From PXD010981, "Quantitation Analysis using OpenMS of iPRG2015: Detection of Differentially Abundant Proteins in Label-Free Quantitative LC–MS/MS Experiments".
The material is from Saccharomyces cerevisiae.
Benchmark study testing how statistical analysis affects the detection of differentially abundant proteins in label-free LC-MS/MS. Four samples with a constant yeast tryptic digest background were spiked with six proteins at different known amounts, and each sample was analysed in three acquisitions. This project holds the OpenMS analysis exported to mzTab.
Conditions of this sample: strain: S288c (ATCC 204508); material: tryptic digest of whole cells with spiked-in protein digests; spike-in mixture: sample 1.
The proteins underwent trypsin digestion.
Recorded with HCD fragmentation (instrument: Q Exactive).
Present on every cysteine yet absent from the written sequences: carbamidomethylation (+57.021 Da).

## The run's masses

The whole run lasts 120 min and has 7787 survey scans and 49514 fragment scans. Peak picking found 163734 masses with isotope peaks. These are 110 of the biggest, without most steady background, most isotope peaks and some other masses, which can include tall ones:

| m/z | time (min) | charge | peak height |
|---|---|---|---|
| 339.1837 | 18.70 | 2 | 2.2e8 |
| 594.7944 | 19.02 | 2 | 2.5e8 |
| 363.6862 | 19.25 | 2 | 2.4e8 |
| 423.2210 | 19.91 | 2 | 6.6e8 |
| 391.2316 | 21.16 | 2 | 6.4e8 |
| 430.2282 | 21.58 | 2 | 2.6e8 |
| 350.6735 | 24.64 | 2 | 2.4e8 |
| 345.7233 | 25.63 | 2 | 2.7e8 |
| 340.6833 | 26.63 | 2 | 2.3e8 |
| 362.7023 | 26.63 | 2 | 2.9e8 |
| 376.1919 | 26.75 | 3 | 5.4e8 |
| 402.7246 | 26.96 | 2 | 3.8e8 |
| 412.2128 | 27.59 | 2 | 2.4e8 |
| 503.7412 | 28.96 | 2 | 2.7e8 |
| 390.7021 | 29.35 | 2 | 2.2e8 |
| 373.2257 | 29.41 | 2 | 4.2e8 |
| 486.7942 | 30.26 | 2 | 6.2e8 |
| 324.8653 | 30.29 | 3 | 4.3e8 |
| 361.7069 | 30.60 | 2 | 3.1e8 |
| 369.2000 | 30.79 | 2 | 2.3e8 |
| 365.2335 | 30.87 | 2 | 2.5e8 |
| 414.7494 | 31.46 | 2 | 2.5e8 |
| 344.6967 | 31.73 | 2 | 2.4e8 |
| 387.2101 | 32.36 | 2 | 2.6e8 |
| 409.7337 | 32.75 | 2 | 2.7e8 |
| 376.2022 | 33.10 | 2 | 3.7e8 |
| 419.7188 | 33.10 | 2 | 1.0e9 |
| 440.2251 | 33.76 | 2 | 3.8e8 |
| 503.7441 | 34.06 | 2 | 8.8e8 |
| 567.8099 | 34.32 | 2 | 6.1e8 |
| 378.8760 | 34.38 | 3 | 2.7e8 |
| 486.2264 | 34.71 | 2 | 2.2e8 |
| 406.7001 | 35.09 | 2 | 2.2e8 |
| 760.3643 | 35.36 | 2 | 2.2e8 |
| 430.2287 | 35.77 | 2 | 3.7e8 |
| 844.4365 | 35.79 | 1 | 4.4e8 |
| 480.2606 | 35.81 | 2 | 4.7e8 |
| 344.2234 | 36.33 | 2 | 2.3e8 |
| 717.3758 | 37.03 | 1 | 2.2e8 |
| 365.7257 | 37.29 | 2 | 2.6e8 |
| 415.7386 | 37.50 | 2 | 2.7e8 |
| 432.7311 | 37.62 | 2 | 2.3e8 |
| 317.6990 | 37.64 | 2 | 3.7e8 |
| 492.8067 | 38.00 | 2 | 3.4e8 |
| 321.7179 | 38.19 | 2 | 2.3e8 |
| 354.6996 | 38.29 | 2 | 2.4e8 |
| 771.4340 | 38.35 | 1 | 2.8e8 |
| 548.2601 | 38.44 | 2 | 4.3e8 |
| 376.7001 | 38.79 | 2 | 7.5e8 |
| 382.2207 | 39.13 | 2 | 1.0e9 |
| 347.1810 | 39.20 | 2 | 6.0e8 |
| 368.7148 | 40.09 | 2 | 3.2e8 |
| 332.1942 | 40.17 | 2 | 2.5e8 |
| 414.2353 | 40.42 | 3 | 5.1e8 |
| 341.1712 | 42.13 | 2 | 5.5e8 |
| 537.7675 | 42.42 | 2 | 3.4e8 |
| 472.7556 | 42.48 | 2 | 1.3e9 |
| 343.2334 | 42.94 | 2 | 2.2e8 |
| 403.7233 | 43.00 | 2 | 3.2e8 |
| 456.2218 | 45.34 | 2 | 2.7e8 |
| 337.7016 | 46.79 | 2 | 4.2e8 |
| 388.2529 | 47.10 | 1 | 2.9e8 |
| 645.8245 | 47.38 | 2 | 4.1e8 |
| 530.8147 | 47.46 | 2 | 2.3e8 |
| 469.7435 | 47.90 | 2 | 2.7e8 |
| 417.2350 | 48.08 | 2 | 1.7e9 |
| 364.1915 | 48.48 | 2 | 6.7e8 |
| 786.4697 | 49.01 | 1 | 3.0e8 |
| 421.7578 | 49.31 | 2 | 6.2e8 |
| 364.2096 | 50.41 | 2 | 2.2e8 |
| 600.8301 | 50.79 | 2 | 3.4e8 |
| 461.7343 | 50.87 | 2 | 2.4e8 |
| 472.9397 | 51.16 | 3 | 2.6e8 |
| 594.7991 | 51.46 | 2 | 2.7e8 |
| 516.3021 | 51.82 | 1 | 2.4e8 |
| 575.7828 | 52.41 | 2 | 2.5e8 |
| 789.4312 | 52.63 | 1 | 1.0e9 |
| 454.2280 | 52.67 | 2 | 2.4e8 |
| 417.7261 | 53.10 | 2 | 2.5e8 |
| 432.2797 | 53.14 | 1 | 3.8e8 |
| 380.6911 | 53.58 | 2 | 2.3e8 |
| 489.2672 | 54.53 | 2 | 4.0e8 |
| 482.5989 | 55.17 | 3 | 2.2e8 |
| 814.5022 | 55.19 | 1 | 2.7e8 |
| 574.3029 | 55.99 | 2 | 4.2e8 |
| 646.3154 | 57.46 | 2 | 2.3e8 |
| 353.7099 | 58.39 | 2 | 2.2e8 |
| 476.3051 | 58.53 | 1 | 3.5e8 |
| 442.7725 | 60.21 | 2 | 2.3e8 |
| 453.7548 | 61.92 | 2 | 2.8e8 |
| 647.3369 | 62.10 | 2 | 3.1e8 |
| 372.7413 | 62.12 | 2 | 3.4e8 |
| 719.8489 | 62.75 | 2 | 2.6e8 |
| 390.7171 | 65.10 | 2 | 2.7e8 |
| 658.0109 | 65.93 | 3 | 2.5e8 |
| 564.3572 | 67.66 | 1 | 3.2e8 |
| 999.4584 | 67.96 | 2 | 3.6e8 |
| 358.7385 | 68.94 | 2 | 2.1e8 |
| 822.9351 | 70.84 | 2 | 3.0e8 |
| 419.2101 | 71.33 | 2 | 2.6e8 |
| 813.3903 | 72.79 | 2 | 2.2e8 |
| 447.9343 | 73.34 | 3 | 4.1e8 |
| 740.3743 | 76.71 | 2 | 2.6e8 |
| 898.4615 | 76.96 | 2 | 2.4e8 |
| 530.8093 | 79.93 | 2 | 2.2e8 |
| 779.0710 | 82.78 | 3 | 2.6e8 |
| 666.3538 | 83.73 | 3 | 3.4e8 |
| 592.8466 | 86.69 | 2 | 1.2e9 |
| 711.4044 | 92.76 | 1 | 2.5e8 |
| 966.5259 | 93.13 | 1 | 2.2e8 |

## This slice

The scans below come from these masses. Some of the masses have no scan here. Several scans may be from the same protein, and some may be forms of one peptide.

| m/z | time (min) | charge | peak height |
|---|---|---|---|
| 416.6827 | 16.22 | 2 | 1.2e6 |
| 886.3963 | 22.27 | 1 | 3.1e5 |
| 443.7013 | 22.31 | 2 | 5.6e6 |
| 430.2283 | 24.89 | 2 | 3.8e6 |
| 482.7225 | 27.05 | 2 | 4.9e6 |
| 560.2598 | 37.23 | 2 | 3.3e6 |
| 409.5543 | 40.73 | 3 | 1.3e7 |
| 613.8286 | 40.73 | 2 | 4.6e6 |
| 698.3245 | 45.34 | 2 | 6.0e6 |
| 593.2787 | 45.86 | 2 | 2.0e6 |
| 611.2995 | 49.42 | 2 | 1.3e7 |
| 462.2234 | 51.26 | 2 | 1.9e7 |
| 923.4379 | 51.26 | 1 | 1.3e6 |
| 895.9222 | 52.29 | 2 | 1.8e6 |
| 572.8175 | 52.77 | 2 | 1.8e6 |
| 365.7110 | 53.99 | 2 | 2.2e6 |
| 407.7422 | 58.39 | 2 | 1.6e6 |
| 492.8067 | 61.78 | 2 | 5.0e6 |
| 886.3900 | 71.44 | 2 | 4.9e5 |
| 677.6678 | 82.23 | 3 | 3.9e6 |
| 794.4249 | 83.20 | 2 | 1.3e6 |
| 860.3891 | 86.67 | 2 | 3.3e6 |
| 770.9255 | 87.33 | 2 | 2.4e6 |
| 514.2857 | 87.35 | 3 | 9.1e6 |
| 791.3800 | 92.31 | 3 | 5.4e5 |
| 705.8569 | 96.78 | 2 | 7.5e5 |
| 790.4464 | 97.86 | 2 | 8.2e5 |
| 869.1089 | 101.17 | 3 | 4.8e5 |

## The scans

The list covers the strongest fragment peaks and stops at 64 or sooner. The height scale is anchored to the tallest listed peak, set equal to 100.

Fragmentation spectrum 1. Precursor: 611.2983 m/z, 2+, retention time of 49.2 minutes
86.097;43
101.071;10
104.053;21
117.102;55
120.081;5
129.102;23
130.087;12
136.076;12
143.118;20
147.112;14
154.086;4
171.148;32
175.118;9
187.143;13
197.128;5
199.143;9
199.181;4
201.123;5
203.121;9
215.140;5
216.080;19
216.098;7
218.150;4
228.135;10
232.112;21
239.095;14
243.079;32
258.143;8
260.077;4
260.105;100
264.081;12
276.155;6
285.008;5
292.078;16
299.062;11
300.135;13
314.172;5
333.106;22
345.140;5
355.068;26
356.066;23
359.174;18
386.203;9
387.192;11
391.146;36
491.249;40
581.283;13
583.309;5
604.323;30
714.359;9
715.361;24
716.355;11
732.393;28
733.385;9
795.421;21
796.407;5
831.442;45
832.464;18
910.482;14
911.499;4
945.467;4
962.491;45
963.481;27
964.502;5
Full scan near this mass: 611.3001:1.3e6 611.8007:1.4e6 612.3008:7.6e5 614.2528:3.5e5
Peak labels:
b2: 260.105
y8: 962.491
y7: 831.442
imm(L/I): 86.097
y4: 491.249
b3: 391.146
y5: 604.323
y6: 732.393
y6-NH3: 715.361
y1-H2O: 129.102
imm(M): 104.053
a2: 232.112
internal MVQ: 359.174
internal CM: 292.078
y1: 147.112
y1-NH3: 130.087
internal CM-CO: 264.081
y3-NH3: 387.192
internal VQ: 228.135
imm(Q): 101.071
y3-H2O: 386.203
y2-H2O: 258.143
internal SQ: 216.098
y2: 276.155
internal IS: 201.123
internal SQE: 345.140
y8-NH3: 945.467
Rank 1: VCMVQISQEK, 99%
Protein: Phosphoribosylformylglycinamidine synthase (ADE6, P38972)

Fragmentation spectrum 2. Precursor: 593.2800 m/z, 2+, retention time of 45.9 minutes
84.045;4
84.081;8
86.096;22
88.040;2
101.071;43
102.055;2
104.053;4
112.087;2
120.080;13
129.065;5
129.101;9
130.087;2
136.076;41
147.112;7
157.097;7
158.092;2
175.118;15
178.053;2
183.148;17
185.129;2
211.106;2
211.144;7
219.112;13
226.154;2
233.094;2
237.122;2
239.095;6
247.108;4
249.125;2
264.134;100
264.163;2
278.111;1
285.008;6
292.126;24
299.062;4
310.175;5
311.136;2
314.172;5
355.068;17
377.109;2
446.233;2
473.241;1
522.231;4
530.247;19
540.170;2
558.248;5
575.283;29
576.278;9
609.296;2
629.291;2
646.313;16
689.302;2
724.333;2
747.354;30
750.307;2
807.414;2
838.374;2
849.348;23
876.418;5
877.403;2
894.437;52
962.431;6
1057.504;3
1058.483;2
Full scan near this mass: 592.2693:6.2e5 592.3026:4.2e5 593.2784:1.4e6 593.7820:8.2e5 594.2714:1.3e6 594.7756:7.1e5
Peak labels: none
Rank 1: no reliable match

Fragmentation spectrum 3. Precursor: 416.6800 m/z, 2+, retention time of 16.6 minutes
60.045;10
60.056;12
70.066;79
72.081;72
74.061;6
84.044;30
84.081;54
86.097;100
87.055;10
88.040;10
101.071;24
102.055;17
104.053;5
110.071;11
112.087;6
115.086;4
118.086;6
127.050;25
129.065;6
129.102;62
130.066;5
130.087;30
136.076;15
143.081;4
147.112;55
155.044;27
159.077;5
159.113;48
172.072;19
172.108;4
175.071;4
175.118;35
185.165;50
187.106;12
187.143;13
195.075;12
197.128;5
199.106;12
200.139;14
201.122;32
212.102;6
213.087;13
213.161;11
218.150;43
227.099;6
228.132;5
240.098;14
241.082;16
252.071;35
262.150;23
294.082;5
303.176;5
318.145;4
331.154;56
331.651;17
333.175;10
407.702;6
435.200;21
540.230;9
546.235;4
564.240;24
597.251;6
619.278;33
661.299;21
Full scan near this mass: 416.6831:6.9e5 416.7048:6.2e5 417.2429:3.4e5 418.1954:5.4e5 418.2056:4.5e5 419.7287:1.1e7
Peak labels:
imm(P): 70.066
y5^2+: 331.154
y1: 175.118
imm(E-H2O): 84.044
b2-NH3: 155.044
y4: 564.240
y5: 661.299
y3: 435.200
b2: 172.072
imm(E): 102.055
imm(N): 87.055
imm(R-NH3): 112.087
imm(M): 104.053
y4-H2O: 546.235
Rank 1: GNPEMER, 90%
Protein: Phosphoribosylformylglycinamidine synthase (ADE6, P38972)

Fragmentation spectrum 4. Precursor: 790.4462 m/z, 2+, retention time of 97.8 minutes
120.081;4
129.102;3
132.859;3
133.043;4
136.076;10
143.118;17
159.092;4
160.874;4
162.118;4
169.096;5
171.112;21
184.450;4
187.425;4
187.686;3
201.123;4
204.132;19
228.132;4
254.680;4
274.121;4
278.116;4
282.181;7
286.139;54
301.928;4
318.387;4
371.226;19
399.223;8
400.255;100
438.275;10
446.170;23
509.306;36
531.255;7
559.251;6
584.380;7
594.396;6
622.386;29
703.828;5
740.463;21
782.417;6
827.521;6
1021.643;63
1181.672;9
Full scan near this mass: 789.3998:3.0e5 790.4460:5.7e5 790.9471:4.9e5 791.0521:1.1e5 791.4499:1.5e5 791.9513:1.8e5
Peak labels:
y4: 400.255
y11: 1021.643
b3: 286.139
internal PALGVA: 509.306
y8: 740.463
b2: 171.112
a4: 371.226
y2: 204.132
a2: 143.118
y12: 1181.672
b4: 399.223
internal PAL: 282.181
y6: 584.380
a5: 531.255
b5: 559.251
internal PA: 169.096
internal LC: 274.121
internal GVA: 228.132
imm(C(cam)): 133.043
y1-H2O: 129.102
Rank 1: GLDLCPALGVAIPVGK, 99%
Protein: Phosphoribosylformylglycinamidine synthase (ADE6, P38972)

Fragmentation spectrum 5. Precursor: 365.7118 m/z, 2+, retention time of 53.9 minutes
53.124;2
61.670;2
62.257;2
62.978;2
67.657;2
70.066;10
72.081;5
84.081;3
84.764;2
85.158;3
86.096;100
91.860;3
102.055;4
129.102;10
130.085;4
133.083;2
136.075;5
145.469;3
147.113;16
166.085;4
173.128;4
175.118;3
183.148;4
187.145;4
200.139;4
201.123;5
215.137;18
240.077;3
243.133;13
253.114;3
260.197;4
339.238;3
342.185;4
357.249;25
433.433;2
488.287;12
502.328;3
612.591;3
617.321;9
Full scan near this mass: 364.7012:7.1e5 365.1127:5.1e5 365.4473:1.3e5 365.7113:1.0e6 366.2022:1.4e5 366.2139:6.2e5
Peak labels: none
Rank 1: no reliable match

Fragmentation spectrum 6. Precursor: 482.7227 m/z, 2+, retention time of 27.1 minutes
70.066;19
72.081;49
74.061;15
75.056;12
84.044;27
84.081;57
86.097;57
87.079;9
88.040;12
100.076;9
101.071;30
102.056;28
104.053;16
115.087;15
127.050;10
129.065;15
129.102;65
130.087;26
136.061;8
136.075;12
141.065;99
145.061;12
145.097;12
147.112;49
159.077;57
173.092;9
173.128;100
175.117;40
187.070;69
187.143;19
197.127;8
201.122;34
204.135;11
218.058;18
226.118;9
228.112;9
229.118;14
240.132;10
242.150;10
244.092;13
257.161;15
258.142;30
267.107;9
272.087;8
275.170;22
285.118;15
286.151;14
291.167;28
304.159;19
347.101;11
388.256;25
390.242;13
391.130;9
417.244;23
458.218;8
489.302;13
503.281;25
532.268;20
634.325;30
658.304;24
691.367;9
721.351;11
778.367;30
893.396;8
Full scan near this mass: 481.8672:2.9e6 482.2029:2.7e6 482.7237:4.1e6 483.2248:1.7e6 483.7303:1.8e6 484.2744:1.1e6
Peak labels:
b2: 187.070
y1-H2O: 129.102
imm(K-NH3): 84.081
imm(L/I): 86.097
a2: 159.077
y1: 147.112
y7: 778.367
y2-NH3: 258.142
imm(Q): 101.071
y5: 634.325
imm(Q-NH3): 84.044
y1-NH3: 130.087
y4: 503.281
y3: 388.256
y2: 275.170
imm(M): 104.053
y2-H2O: 257.161
b3: 244.092
imm(D): 88.040
y6: 721.351
y8: 893.396
Rank 1: ADGSMDLQK, 99%
Protein: SUMO-conjugating enzyme UBC9 (UBC9, P50623)

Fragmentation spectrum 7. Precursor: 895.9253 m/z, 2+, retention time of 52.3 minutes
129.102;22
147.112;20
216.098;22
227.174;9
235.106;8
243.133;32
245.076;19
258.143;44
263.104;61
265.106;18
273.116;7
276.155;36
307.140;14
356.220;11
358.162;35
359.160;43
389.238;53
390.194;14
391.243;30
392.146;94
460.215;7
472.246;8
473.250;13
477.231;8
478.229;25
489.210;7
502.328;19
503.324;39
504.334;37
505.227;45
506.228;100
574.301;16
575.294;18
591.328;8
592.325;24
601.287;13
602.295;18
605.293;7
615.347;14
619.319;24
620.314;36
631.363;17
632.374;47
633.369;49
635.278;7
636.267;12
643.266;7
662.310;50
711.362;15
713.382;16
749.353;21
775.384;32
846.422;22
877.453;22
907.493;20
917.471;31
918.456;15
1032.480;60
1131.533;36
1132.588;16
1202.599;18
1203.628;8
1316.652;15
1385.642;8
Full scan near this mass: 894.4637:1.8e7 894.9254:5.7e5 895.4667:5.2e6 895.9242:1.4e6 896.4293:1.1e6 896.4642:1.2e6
Peak labels:
y10: 1032.480
y6: 662.310
y2-H2O: 258.143
y2: 276.155
y7: 775.384
y9: 917.471
y8: 846.422
b2: 216.098
y1-H2O: 129.102
y1: 147.112
y12: 1202.599
y13: 1316.652
y3: 390.194
y5: 605.293
b3: 273.116
b7-NH3: 643.266
Rank 1: TNGTTNAVDAALGNTNEK, 99%
Protein: DnaJ-like protein 1 (DJP1, P40564)

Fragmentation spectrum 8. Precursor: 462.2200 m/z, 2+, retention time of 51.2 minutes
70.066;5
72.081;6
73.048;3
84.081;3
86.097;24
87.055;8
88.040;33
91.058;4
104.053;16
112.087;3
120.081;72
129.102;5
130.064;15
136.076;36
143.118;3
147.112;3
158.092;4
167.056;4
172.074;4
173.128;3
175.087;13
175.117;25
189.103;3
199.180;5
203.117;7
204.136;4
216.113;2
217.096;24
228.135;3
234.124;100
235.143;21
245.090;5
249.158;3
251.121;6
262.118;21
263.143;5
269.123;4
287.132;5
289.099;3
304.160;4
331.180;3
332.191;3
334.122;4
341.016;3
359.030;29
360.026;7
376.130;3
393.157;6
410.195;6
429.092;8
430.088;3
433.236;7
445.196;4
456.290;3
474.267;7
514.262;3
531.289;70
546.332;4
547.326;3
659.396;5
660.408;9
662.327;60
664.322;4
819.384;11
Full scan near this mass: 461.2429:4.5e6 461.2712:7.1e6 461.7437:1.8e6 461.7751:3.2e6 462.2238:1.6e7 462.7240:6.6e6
Peak labels:
a2: 234.124
imm(F): 120.081
y5: 531.289
y6: 662.327
y1: 175.117
imm(L/I): 86.097
b2: 262.118
imm(M): 104.053
a1: 87.055
y4: 474.267
b3: 393.157
y2-NH3: 287.132
b2-NH3: 245.090
y2: 304.160
y1-NH3: 158.092
y5-NH3: 514.262
imm(R-NH3): 112.087
internal GGI: 228.135
b3-NH3: 376.130
Rank 1: NFMGGIER, 90%
Protein: Eukaryotic translation initiation factor 5 (TIF5, P38431)

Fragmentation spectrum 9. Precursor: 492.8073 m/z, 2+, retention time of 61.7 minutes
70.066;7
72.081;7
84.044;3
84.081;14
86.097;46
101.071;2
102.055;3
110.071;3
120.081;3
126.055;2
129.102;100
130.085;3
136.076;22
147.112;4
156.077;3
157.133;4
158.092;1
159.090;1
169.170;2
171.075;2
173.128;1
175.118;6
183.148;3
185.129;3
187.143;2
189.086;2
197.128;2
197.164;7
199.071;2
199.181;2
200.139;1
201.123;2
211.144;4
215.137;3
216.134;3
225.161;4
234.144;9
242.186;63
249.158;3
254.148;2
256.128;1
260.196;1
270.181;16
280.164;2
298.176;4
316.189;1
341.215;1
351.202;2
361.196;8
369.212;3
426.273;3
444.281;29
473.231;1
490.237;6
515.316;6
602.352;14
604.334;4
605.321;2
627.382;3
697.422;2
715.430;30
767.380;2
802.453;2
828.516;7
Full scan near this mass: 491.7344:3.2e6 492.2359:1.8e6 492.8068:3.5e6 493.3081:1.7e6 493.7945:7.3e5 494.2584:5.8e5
Peak labels: none
Rank 1: no peptide assigned

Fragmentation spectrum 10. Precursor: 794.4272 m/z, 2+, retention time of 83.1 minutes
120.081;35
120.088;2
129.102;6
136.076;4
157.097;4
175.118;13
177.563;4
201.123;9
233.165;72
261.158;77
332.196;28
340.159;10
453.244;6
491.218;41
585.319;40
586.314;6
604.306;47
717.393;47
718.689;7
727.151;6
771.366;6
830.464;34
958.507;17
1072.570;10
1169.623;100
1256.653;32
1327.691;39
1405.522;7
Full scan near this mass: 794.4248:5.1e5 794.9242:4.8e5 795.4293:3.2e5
Peak labels:
y10: 1169.623
b2: 261.158
a2: 233.165
y6: 717.393
y5: 604.306
y4: 491.218
y10^2+: 585.319
y12: 1327.691
imm(F): 120.081
y7: 830.464
y11: 1256.653
b3: 332.196
y1: 175.118
internal PNQ: 340.159
y9: 1072.570
internal LS: 201.123
internal PNQL: 453.244
Rank 1: LFASPNQLLLSNDR, 99%
Protein: PAB1-binding protein 2 (PBP2, P38151)

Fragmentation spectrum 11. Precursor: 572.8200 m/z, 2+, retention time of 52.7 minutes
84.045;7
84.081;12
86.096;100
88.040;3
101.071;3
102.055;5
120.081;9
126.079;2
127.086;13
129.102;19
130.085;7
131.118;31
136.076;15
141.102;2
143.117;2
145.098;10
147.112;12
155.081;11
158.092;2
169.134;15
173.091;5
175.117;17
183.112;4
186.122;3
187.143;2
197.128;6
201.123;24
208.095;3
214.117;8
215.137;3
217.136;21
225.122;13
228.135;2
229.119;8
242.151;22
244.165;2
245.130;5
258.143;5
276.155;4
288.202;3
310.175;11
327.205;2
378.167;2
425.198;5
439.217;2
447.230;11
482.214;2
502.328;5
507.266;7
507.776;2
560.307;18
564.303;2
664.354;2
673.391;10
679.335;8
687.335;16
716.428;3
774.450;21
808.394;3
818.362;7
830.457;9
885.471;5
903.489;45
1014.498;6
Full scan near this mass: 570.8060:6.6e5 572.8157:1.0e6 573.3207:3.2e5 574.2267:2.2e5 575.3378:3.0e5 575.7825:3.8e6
Peak labels:
imm(L/I): 86.096
y8: 903.489
b2: 242.151
y7: 774.450
y5: 560.307
y1: 175.117
b2-NH3: 225.122
y4: 447.230
y6: 673.391
y9-H2O^2+: 507.266
imm(E-H2O): 84.045
internal TL-H2O: 197.128
imm(E): 102.055
y8-H2O: 885.471
imm(Q): 101.071
internal TL: 215.137
parent-NH3^2+: 564.303
y1-NH3: 158.092
internal TL-CO: 187.143
internal LN: 228.135
Rank 1: LQETLLNSAR, 95%
Protein: Transcriptional regulatory protein RXT3 (RXT3, Q07458)

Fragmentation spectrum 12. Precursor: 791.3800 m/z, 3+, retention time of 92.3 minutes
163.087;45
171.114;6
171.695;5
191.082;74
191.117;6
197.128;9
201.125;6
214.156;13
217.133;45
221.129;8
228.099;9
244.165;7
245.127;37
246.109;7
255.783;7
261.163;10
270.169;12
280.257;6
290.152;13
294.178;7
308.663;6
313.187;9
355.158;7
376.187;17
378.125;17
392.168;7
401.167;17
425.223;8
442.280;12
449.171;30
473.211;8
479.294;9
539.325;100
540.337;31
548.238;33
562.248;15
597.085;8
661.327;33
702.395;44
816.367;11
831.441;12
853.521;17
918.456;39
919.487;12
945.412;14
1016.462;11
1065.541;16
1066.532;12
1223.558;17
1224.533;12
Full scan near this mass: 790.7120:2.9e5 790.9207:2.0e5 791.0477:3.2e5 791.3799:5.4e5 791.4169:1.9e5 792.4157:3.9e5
Peak labels: none
Rank 1: no peptide assigned

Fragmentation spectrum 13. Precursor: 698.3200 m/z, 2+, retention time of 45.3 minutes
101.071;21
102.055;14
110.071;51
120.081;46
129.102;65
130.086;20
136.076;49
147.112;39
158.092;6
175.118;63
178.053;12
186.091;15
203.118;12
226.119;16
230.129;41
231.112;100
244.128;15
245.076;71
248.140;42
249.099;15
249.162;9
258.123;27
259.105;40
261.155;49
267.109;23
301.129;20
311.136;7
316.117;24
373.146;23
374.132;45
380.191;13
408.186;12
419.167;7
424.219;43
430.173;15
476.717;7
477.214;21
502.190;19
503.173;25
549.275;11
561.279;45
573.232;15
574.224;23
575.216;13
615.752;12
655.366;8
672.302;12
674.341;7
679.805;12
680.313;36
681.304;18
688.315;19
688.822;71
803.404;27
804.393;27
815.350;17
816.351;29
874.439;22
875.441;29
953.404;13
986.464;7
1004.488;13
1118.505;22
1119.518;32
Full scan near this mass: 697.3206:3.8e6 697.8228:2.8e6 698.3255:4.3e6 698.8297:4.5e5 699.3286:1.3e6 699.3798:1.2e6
Peak labels: none
Rank 1: none found

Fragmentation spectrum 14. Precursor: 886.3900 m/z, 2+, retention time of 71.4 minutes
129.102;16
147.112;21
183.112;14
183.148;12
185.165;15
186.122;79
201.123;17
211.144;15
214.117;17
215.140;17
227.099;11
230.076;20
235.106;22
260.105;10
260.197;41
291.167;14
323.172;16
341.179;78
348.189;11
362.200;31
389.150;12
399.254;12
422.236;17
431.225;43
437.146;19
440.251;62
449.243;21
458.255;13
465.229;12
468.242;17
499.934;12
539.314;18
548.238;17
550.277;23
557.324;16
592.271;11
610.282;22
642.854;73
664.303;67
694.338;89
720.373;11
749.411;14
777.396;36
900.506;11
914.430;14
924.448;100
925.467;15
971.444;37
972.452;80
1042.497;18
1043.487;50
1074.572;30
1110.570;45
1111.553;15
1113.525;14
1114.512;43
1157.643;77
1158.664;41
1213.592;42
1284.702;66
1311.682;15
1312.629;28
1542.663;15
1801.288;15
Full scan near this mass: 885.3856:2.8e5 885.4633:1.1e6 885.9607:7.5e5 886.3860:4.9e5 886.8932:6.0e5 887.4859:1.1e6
Peak labels:
y9: 924.448
y7: 664.303
y11: 1110.570
y8: 777.396
y4: 362.200
y1: 147.112
b2: 230.076
y1-H2O: 129.102
y3: 291.167
Rank 1: DNSSEESVFLNGMAGSK, 99%
Protein: Phosphoribosylformylglycinamidine synthase (ADE6, P38972)

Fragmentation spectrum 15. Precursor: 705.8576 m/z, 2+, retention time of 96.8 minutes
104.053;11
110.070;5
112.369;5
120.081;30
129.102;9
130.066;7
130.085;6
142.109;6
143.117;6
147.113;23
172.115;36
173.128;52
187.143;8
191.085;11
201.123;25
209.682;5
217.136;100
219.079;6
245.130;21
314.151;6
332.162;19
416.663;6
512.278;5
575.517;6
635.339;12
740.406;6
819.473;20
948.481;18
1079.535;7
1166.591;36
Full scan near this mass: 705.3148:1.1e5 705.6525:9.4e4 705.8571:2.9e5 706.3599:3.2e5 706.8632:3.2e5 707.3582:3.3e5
Peak labels:
a2: 217.136
internal IS-CO: 173.128
y10: 1166.591
imm(F): 120.081
internal IS: 201.123
y1: 147.113
b2: 245.130
y7: 819.473
b3: 332.162
y5: 635.339
internal SM-CO: 191.085
imm(M): 104.053
y1-H2O: 129.102
y9: 1079.535
internal SM: 219.079
b3-H2O: 314.151
y1-NH3: 130.085
Rank 1: MISMEAINNFIK, 90%
Protein: Uncharacterized protein YMR106W-A (YMR106W-A, P9WEJ3)

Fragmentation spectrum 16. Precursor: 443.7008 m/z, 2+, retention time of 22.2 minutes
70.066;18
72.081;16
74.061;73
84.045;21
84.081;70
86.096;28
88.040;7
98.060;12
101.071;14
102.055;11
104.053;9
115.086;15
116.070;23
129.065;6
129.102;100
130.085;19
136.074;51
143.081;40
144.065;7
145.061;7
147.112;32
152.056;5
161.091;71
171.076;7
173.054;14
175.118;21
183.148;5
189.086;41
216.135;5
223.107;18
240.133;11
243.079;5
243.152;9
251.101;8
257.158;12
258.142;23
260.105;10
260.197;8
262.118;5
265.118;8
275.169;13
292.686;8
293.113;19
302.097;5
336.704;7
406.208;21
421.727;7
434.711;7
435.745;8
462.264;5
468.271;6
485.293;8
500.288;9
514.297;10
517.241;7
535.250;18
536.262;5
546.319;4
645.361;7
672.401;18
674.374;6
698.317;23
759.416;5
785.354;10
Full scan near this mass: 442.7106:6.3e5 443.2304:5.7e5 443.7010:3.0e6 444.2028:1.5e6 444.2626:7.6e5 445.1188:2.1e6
Peak labels:
y1-H2O: 129.102
a1: 74.061
a2: 161.091
imm(K-NH3): 84.081
imm(Y): 136.074
b2: 189.086
y1: 147.112
y5: 698.317
y2-NH3: 258.142
imm(E-H2O): 84.045
y3: 406.208
y1-NH3: 130.085
y4: 535.250
imm(Q): 101.071
y2: 275.169
y2-H2O: 257.158
imm(E): 102.055
y6: 785.354
imm(M): 104.053
b2-H2O: 171.076
y4-H2O: 517.241
Rank 1: TSYEMQK, 99%
Protein: Phosphoribosylformylglycinamidine synthase (ADE6, P38972)

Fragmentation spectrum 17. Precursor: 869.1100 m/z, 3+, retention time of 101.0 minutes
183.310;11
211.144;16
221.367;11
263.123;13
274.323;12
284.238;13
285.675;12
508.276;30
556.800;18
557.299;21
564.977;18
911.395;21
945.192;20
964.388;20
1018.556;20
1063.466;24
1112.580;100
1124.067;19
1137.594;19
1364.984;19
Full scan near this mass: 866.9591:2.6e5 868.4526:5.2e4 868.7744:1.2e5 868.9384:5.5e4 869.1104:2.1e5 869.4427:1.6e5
Peak labels: none
Rank 1: no peptide assigned

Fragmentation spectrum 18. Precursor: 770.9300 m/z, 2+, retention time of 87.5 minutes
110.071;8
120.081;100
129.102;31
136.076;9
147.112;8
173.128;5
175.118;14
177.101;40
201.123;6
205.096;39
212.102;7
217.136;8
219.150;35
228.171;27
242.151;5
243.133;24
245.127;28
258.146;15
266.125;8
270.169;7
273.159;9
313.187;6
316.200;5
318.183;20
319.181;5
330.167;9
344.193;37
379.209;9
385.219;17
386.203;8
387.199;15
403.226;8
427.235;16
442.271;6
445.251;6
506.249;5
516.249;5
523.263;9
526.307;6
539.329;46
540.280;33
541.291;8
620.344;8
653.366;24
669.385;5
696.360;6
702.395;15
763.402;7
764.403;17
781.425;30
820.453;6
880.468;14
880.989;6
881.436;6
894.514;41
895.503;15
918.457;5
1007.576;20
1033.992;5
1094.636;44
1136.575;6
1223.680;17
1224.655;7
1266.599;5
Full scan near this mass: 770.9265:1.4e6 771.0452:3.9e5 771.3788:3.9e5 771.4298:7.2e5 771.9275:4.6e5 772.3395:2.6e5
Peak labels:
imm(F): 120.081
y9: 1094.636
y7: 894.514
a2: 177.101
b2: 205.096
y4: 540.280
y1-H2O: 129.102
y6: 781.425
internal LE: 243.133
y5: 653.366
b3: 318.183
y3-H2O: 385.219
y10: 1223.680
y6-NH3: 764.403
y2-NH3: 258.146
y4-NH3: 523.263
internal LES: 330.167
internal QLH: 379.209
y3: 403.226
imm(H): 110.071
y3-NH3: 386.203
internal HQ: 266.125
y1: 147.112
internal SL: 201.123
internal SL-CO: 173.128
internal IQ: 242.151
b5-H2O: 516.249
Rank 1: GFLESLIQLHQQK, 90%
Protein: Phosphoribosylformylglycinamidine synthase (ADE6, P38972)

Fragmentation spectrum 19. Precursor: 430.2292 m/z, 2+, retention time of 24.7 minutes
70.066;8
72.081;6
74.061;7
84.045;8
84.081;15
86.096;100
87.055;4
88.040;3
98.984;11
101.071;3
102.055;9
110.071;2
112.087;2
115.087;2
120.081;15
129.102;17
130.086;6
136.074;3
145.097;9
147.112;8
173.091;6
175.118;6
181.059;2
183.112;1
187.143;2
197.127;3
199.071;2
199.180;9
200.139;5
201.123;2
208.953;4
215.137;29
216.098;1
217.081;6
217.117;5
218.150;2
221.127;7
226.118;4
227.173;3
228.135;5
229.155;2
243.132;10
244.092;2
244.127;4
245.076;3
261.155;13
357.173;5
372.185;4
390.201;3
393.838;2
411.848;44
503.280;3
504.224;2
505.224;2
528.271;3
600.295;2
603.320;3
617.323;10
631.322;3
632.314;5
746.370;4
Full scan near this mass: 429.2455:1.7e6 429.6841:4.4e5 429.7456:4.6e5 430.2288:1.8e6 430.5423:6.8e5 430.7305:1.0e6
Peak labels:
imm(L/I): 86.096
a2: 215.137
y1-H2O: 129.102
imm(K-NH3): 84.081
y2: 261.155
b2: 243.132
y5: 617.323
imm(E): 102.055
y1: 147.112
imm(E-H2O): 84.045
y1-NH3: 130.086
internal NL-CO: 200.139
internal NL: 228.135
b3: 357.173
y3-H2O: 372.185
imm(N): 87.055
y2-NH3: 244.127
y6: 746.370
y3: 390.201
y4: 503.280
internal EN: 244.092
y5-NH3: 600.295
internal EN-CO: 216.098
Rank 1: LENLENK, 99%
Protein: F(1)-ATPase inhibitor STF1, mitochondrial (STF1, P01098)

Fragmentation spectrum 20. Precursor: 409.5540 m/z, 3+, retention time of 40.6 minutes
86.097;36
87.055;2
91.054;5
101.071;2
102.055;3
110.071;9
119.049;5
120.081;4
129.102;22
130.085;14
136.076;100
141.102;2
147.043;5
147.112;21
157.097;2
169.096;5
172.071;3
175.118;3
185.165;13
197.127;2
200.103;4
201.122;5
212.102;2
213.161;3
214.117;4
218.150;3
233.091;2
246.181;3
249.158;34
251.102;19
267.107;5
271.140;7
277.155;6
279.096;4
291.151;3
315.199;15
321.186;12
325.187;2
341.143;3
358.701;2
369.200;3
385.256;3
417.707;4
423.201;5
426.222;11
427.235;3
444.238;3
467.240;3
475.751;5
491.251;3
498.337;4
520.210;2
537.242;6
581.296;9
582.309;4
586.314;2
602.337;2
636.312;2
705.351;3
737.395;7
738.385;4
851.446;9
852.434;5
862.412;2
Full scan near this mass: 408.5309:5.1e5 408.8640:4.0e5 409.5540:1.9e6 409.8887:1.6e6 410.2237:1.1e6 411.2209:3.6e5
Peak labels:
imm(Y): 136.076
imm(L/I): 86.097
a2: 249.158
y1-H2O: 129.102
y1: 147.112
y3: 315.199
y1-NH3: 130.085
internal LV-CO: 185.165
y8^2+: 426.222
y5: 581.296
imm(H): 110.071
y8: 851.446
y7: 737.395
internal VNG: 271.140
b2: 277.155
internal HE: 267.107
y2-NH3: 201.122
internal PA: 169.096
internal GVHE: 423.201
y9^2+: 475.751
y8-NH3^2+: 417.707
y4-NH3^2+: 214.117
y9-NH3^2+: 467.240
y7^2+: 369.200
y2: 218.150
y4: 444.238
internal NG: 172.071
internal LV: 213.161
y5^2+: 291.151
imm(E): 102.055
internal GV: 157.097
imm(N): 87.055
internal PA-CO: 141.102
Rank 1: YLVNGVHEPAK, 99%
Protein: Eukaryotic translation initiation factor 5 (TIF5, P38431)

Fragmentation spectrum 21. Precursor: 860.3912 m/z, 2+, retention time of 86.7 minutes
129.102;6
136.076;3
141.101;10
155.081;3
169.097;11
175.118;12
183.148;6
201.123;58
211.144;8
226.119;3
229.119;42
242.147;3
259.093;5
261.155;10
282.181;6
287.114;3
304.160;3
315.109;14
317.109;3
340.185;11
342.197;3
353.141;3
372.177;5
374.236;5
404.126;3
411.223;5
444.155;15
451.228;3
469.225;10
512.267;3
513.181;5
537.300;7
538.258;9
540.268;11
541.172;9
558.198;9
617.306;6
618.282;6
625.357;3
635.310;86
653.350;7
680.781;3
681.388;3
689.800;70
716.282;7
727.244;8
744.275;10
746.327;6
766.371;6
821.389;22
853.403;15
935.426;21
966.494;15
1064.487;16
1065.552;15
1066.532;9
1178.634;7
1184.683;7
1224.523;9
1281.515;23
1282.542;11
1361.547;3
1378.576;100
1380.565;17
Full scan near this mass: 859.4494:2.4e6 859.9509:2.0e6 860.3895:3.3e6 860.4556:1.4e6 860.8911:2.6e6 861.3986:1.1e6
Peak labels:
y11: 1378.576
y5: 635.310
y11^2+: 689.800
a2: 201.123
b2: 229.119
y10: 1281.515
y6: 821.389
y7: 935.426
y8: 1064.487
internal PGCE: 444.155
internal PGC: 315.109
y1: 175.118
internal PGCENW: 744.275
y9: 1224.523
y4: 538.258
internal PGCEN: 558.198
internal IP: 211.144
y5-NH3: 618.282
y12^2+: 746.327
internal IP-CO: 183.148
y5-H2O: 617.306
b3: 342.197
internal PG: 155.081
y2: 304.160
y3: 451.228
y11-NH3: 1361.547
y11-H2O^2+: 680.781
Rank 1: DIIPGCENWPSFER, 99%
Protein: Phosphoribosylformylglycinamidine synthase (ADE6, P38972)

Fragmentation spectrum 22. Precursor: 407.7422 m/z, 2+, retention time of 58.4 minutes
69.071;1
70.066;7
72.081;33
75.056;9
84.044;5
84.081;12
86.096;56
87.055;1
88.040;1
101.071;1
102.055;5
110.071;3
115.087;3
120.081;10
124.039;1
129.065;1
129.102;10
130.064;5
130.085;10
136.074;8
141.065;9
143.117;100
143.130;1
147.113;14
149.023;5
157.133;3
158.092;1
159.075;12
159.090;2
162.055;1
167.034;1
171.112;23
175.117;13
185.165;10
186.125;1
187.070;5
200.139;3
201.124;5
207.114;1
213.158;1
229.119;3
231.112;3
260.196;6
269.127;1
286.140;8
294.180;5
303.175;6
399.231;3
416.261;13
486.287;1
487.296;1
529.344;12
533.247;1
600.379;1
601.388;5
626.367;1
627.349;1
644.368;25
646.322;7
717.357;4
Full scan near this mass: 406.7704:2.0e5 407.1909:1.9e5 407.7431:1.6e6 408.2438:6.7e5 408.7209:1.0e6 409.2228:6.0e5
Peak labels:
a2: 143.117
imm(L/I): 86.096
y5: 644.368
b2: 171.112
y3: 416.261
y1: 175.117
y4: 529.344
b3: 286.140
y2: 303.175
imm(Q-NH3): 84.044
internal ID-CO: 201.124
b4: 399.231
internal ID: 229.119
imm(Q): 101.071
y1-NH3: 158.092
y5-NH3: 627.349
y5-H2O: 626.367
imm(D): 88.040
Rank 1: GIDLLQR, 98%
Protein: Mitogen-activated protein kinase FUS3 (FUS3, P16892)

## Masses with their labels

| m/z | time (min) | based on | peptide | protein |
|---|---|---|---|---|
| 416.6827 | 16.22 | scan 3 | GNPEMER | ADE6 |
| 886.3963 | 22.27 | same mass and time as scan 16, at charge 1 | TSYEMQK | ADE6 |
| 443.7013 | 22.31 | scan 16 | TSYEMQK | ADE6 |
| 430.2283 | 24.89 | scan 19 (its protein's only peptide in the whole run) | LENLENK | STF1 (rests on one peptide) |
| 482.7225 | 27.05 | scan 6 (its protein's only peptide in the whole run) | ADGSMDLQK | UBC9 (rests on one peptide) |
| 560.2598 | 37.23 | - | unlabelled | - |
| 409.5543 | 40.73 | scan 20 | YLVNGVHEPAK | TIF5 |
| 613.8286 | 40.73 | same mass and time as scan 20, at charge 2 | YLVNGVHEPAK | TIF5 |
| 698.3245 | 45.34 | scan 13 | unlabelled | - |
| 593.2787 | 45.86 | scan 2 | unlabelled | - |
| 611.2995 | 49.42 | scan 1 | VCMVQISQEK | ADE6 |
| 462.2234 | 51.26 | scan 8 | NFMGGIER | TIF5 |
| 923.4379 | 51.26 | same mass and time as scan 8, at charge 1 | NFMGGIER | TIF5 |
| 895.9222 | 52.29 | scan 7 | TNGTTNAVDAALGNTNEK | DJP1 |
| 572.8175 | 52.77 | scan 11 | LQETLLNSAR | RXT3 |
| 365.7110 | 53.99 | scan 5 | unlabelled | - |
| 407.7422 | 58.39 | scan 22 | GIDLLQR | FUS3 |
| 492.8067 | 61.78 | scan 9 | unlabelled | - |
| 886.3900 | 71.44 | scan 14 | DNSSEESVFLNGMAGSK | ADE6 |
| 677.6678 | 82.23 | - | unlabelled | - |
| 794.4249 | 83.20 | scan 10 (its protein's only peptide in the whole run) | LFASPNQLLLSNDR | PBP2 (rests on one peptide) |
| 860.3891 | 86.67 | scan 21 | DIIPGCENWPSFER | ADE6 |
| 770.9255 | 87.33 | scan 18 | GFLESLIQLHQQK | ADE6 |
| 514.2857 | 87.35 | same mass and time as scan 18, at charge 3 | GFLESLIQLHQQK | ADE6 |
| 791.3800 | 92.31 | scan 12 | unlabelled | - |
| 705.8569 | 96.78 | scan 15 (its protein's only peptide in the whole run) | MISMEAINNFIK | YMR106W-A (rests on one peptide) |
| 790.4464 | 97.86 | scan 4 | GLDLCPALGVAIPVGK | ADE6 |
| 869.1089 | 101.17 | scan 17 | unlabelled | - |

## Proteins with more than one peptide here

- Scans 1, 3, 4, 14, 16, 18 and 21: 7 peptides of Phosphoribosylformylglycinamidine synthase (ADE6, P38972). These scans cover residues 513-519, 805-820, 909-921, 1039-1045, 1198-1211 and 1221-1247 of its 1358 residues.
- Scans 8 and 20: 2 peptides of Eukaryotic translation initiation factor 5 (TIF5, P38431). These scans cover residues 74-84 and 323-330 of its 405 residues.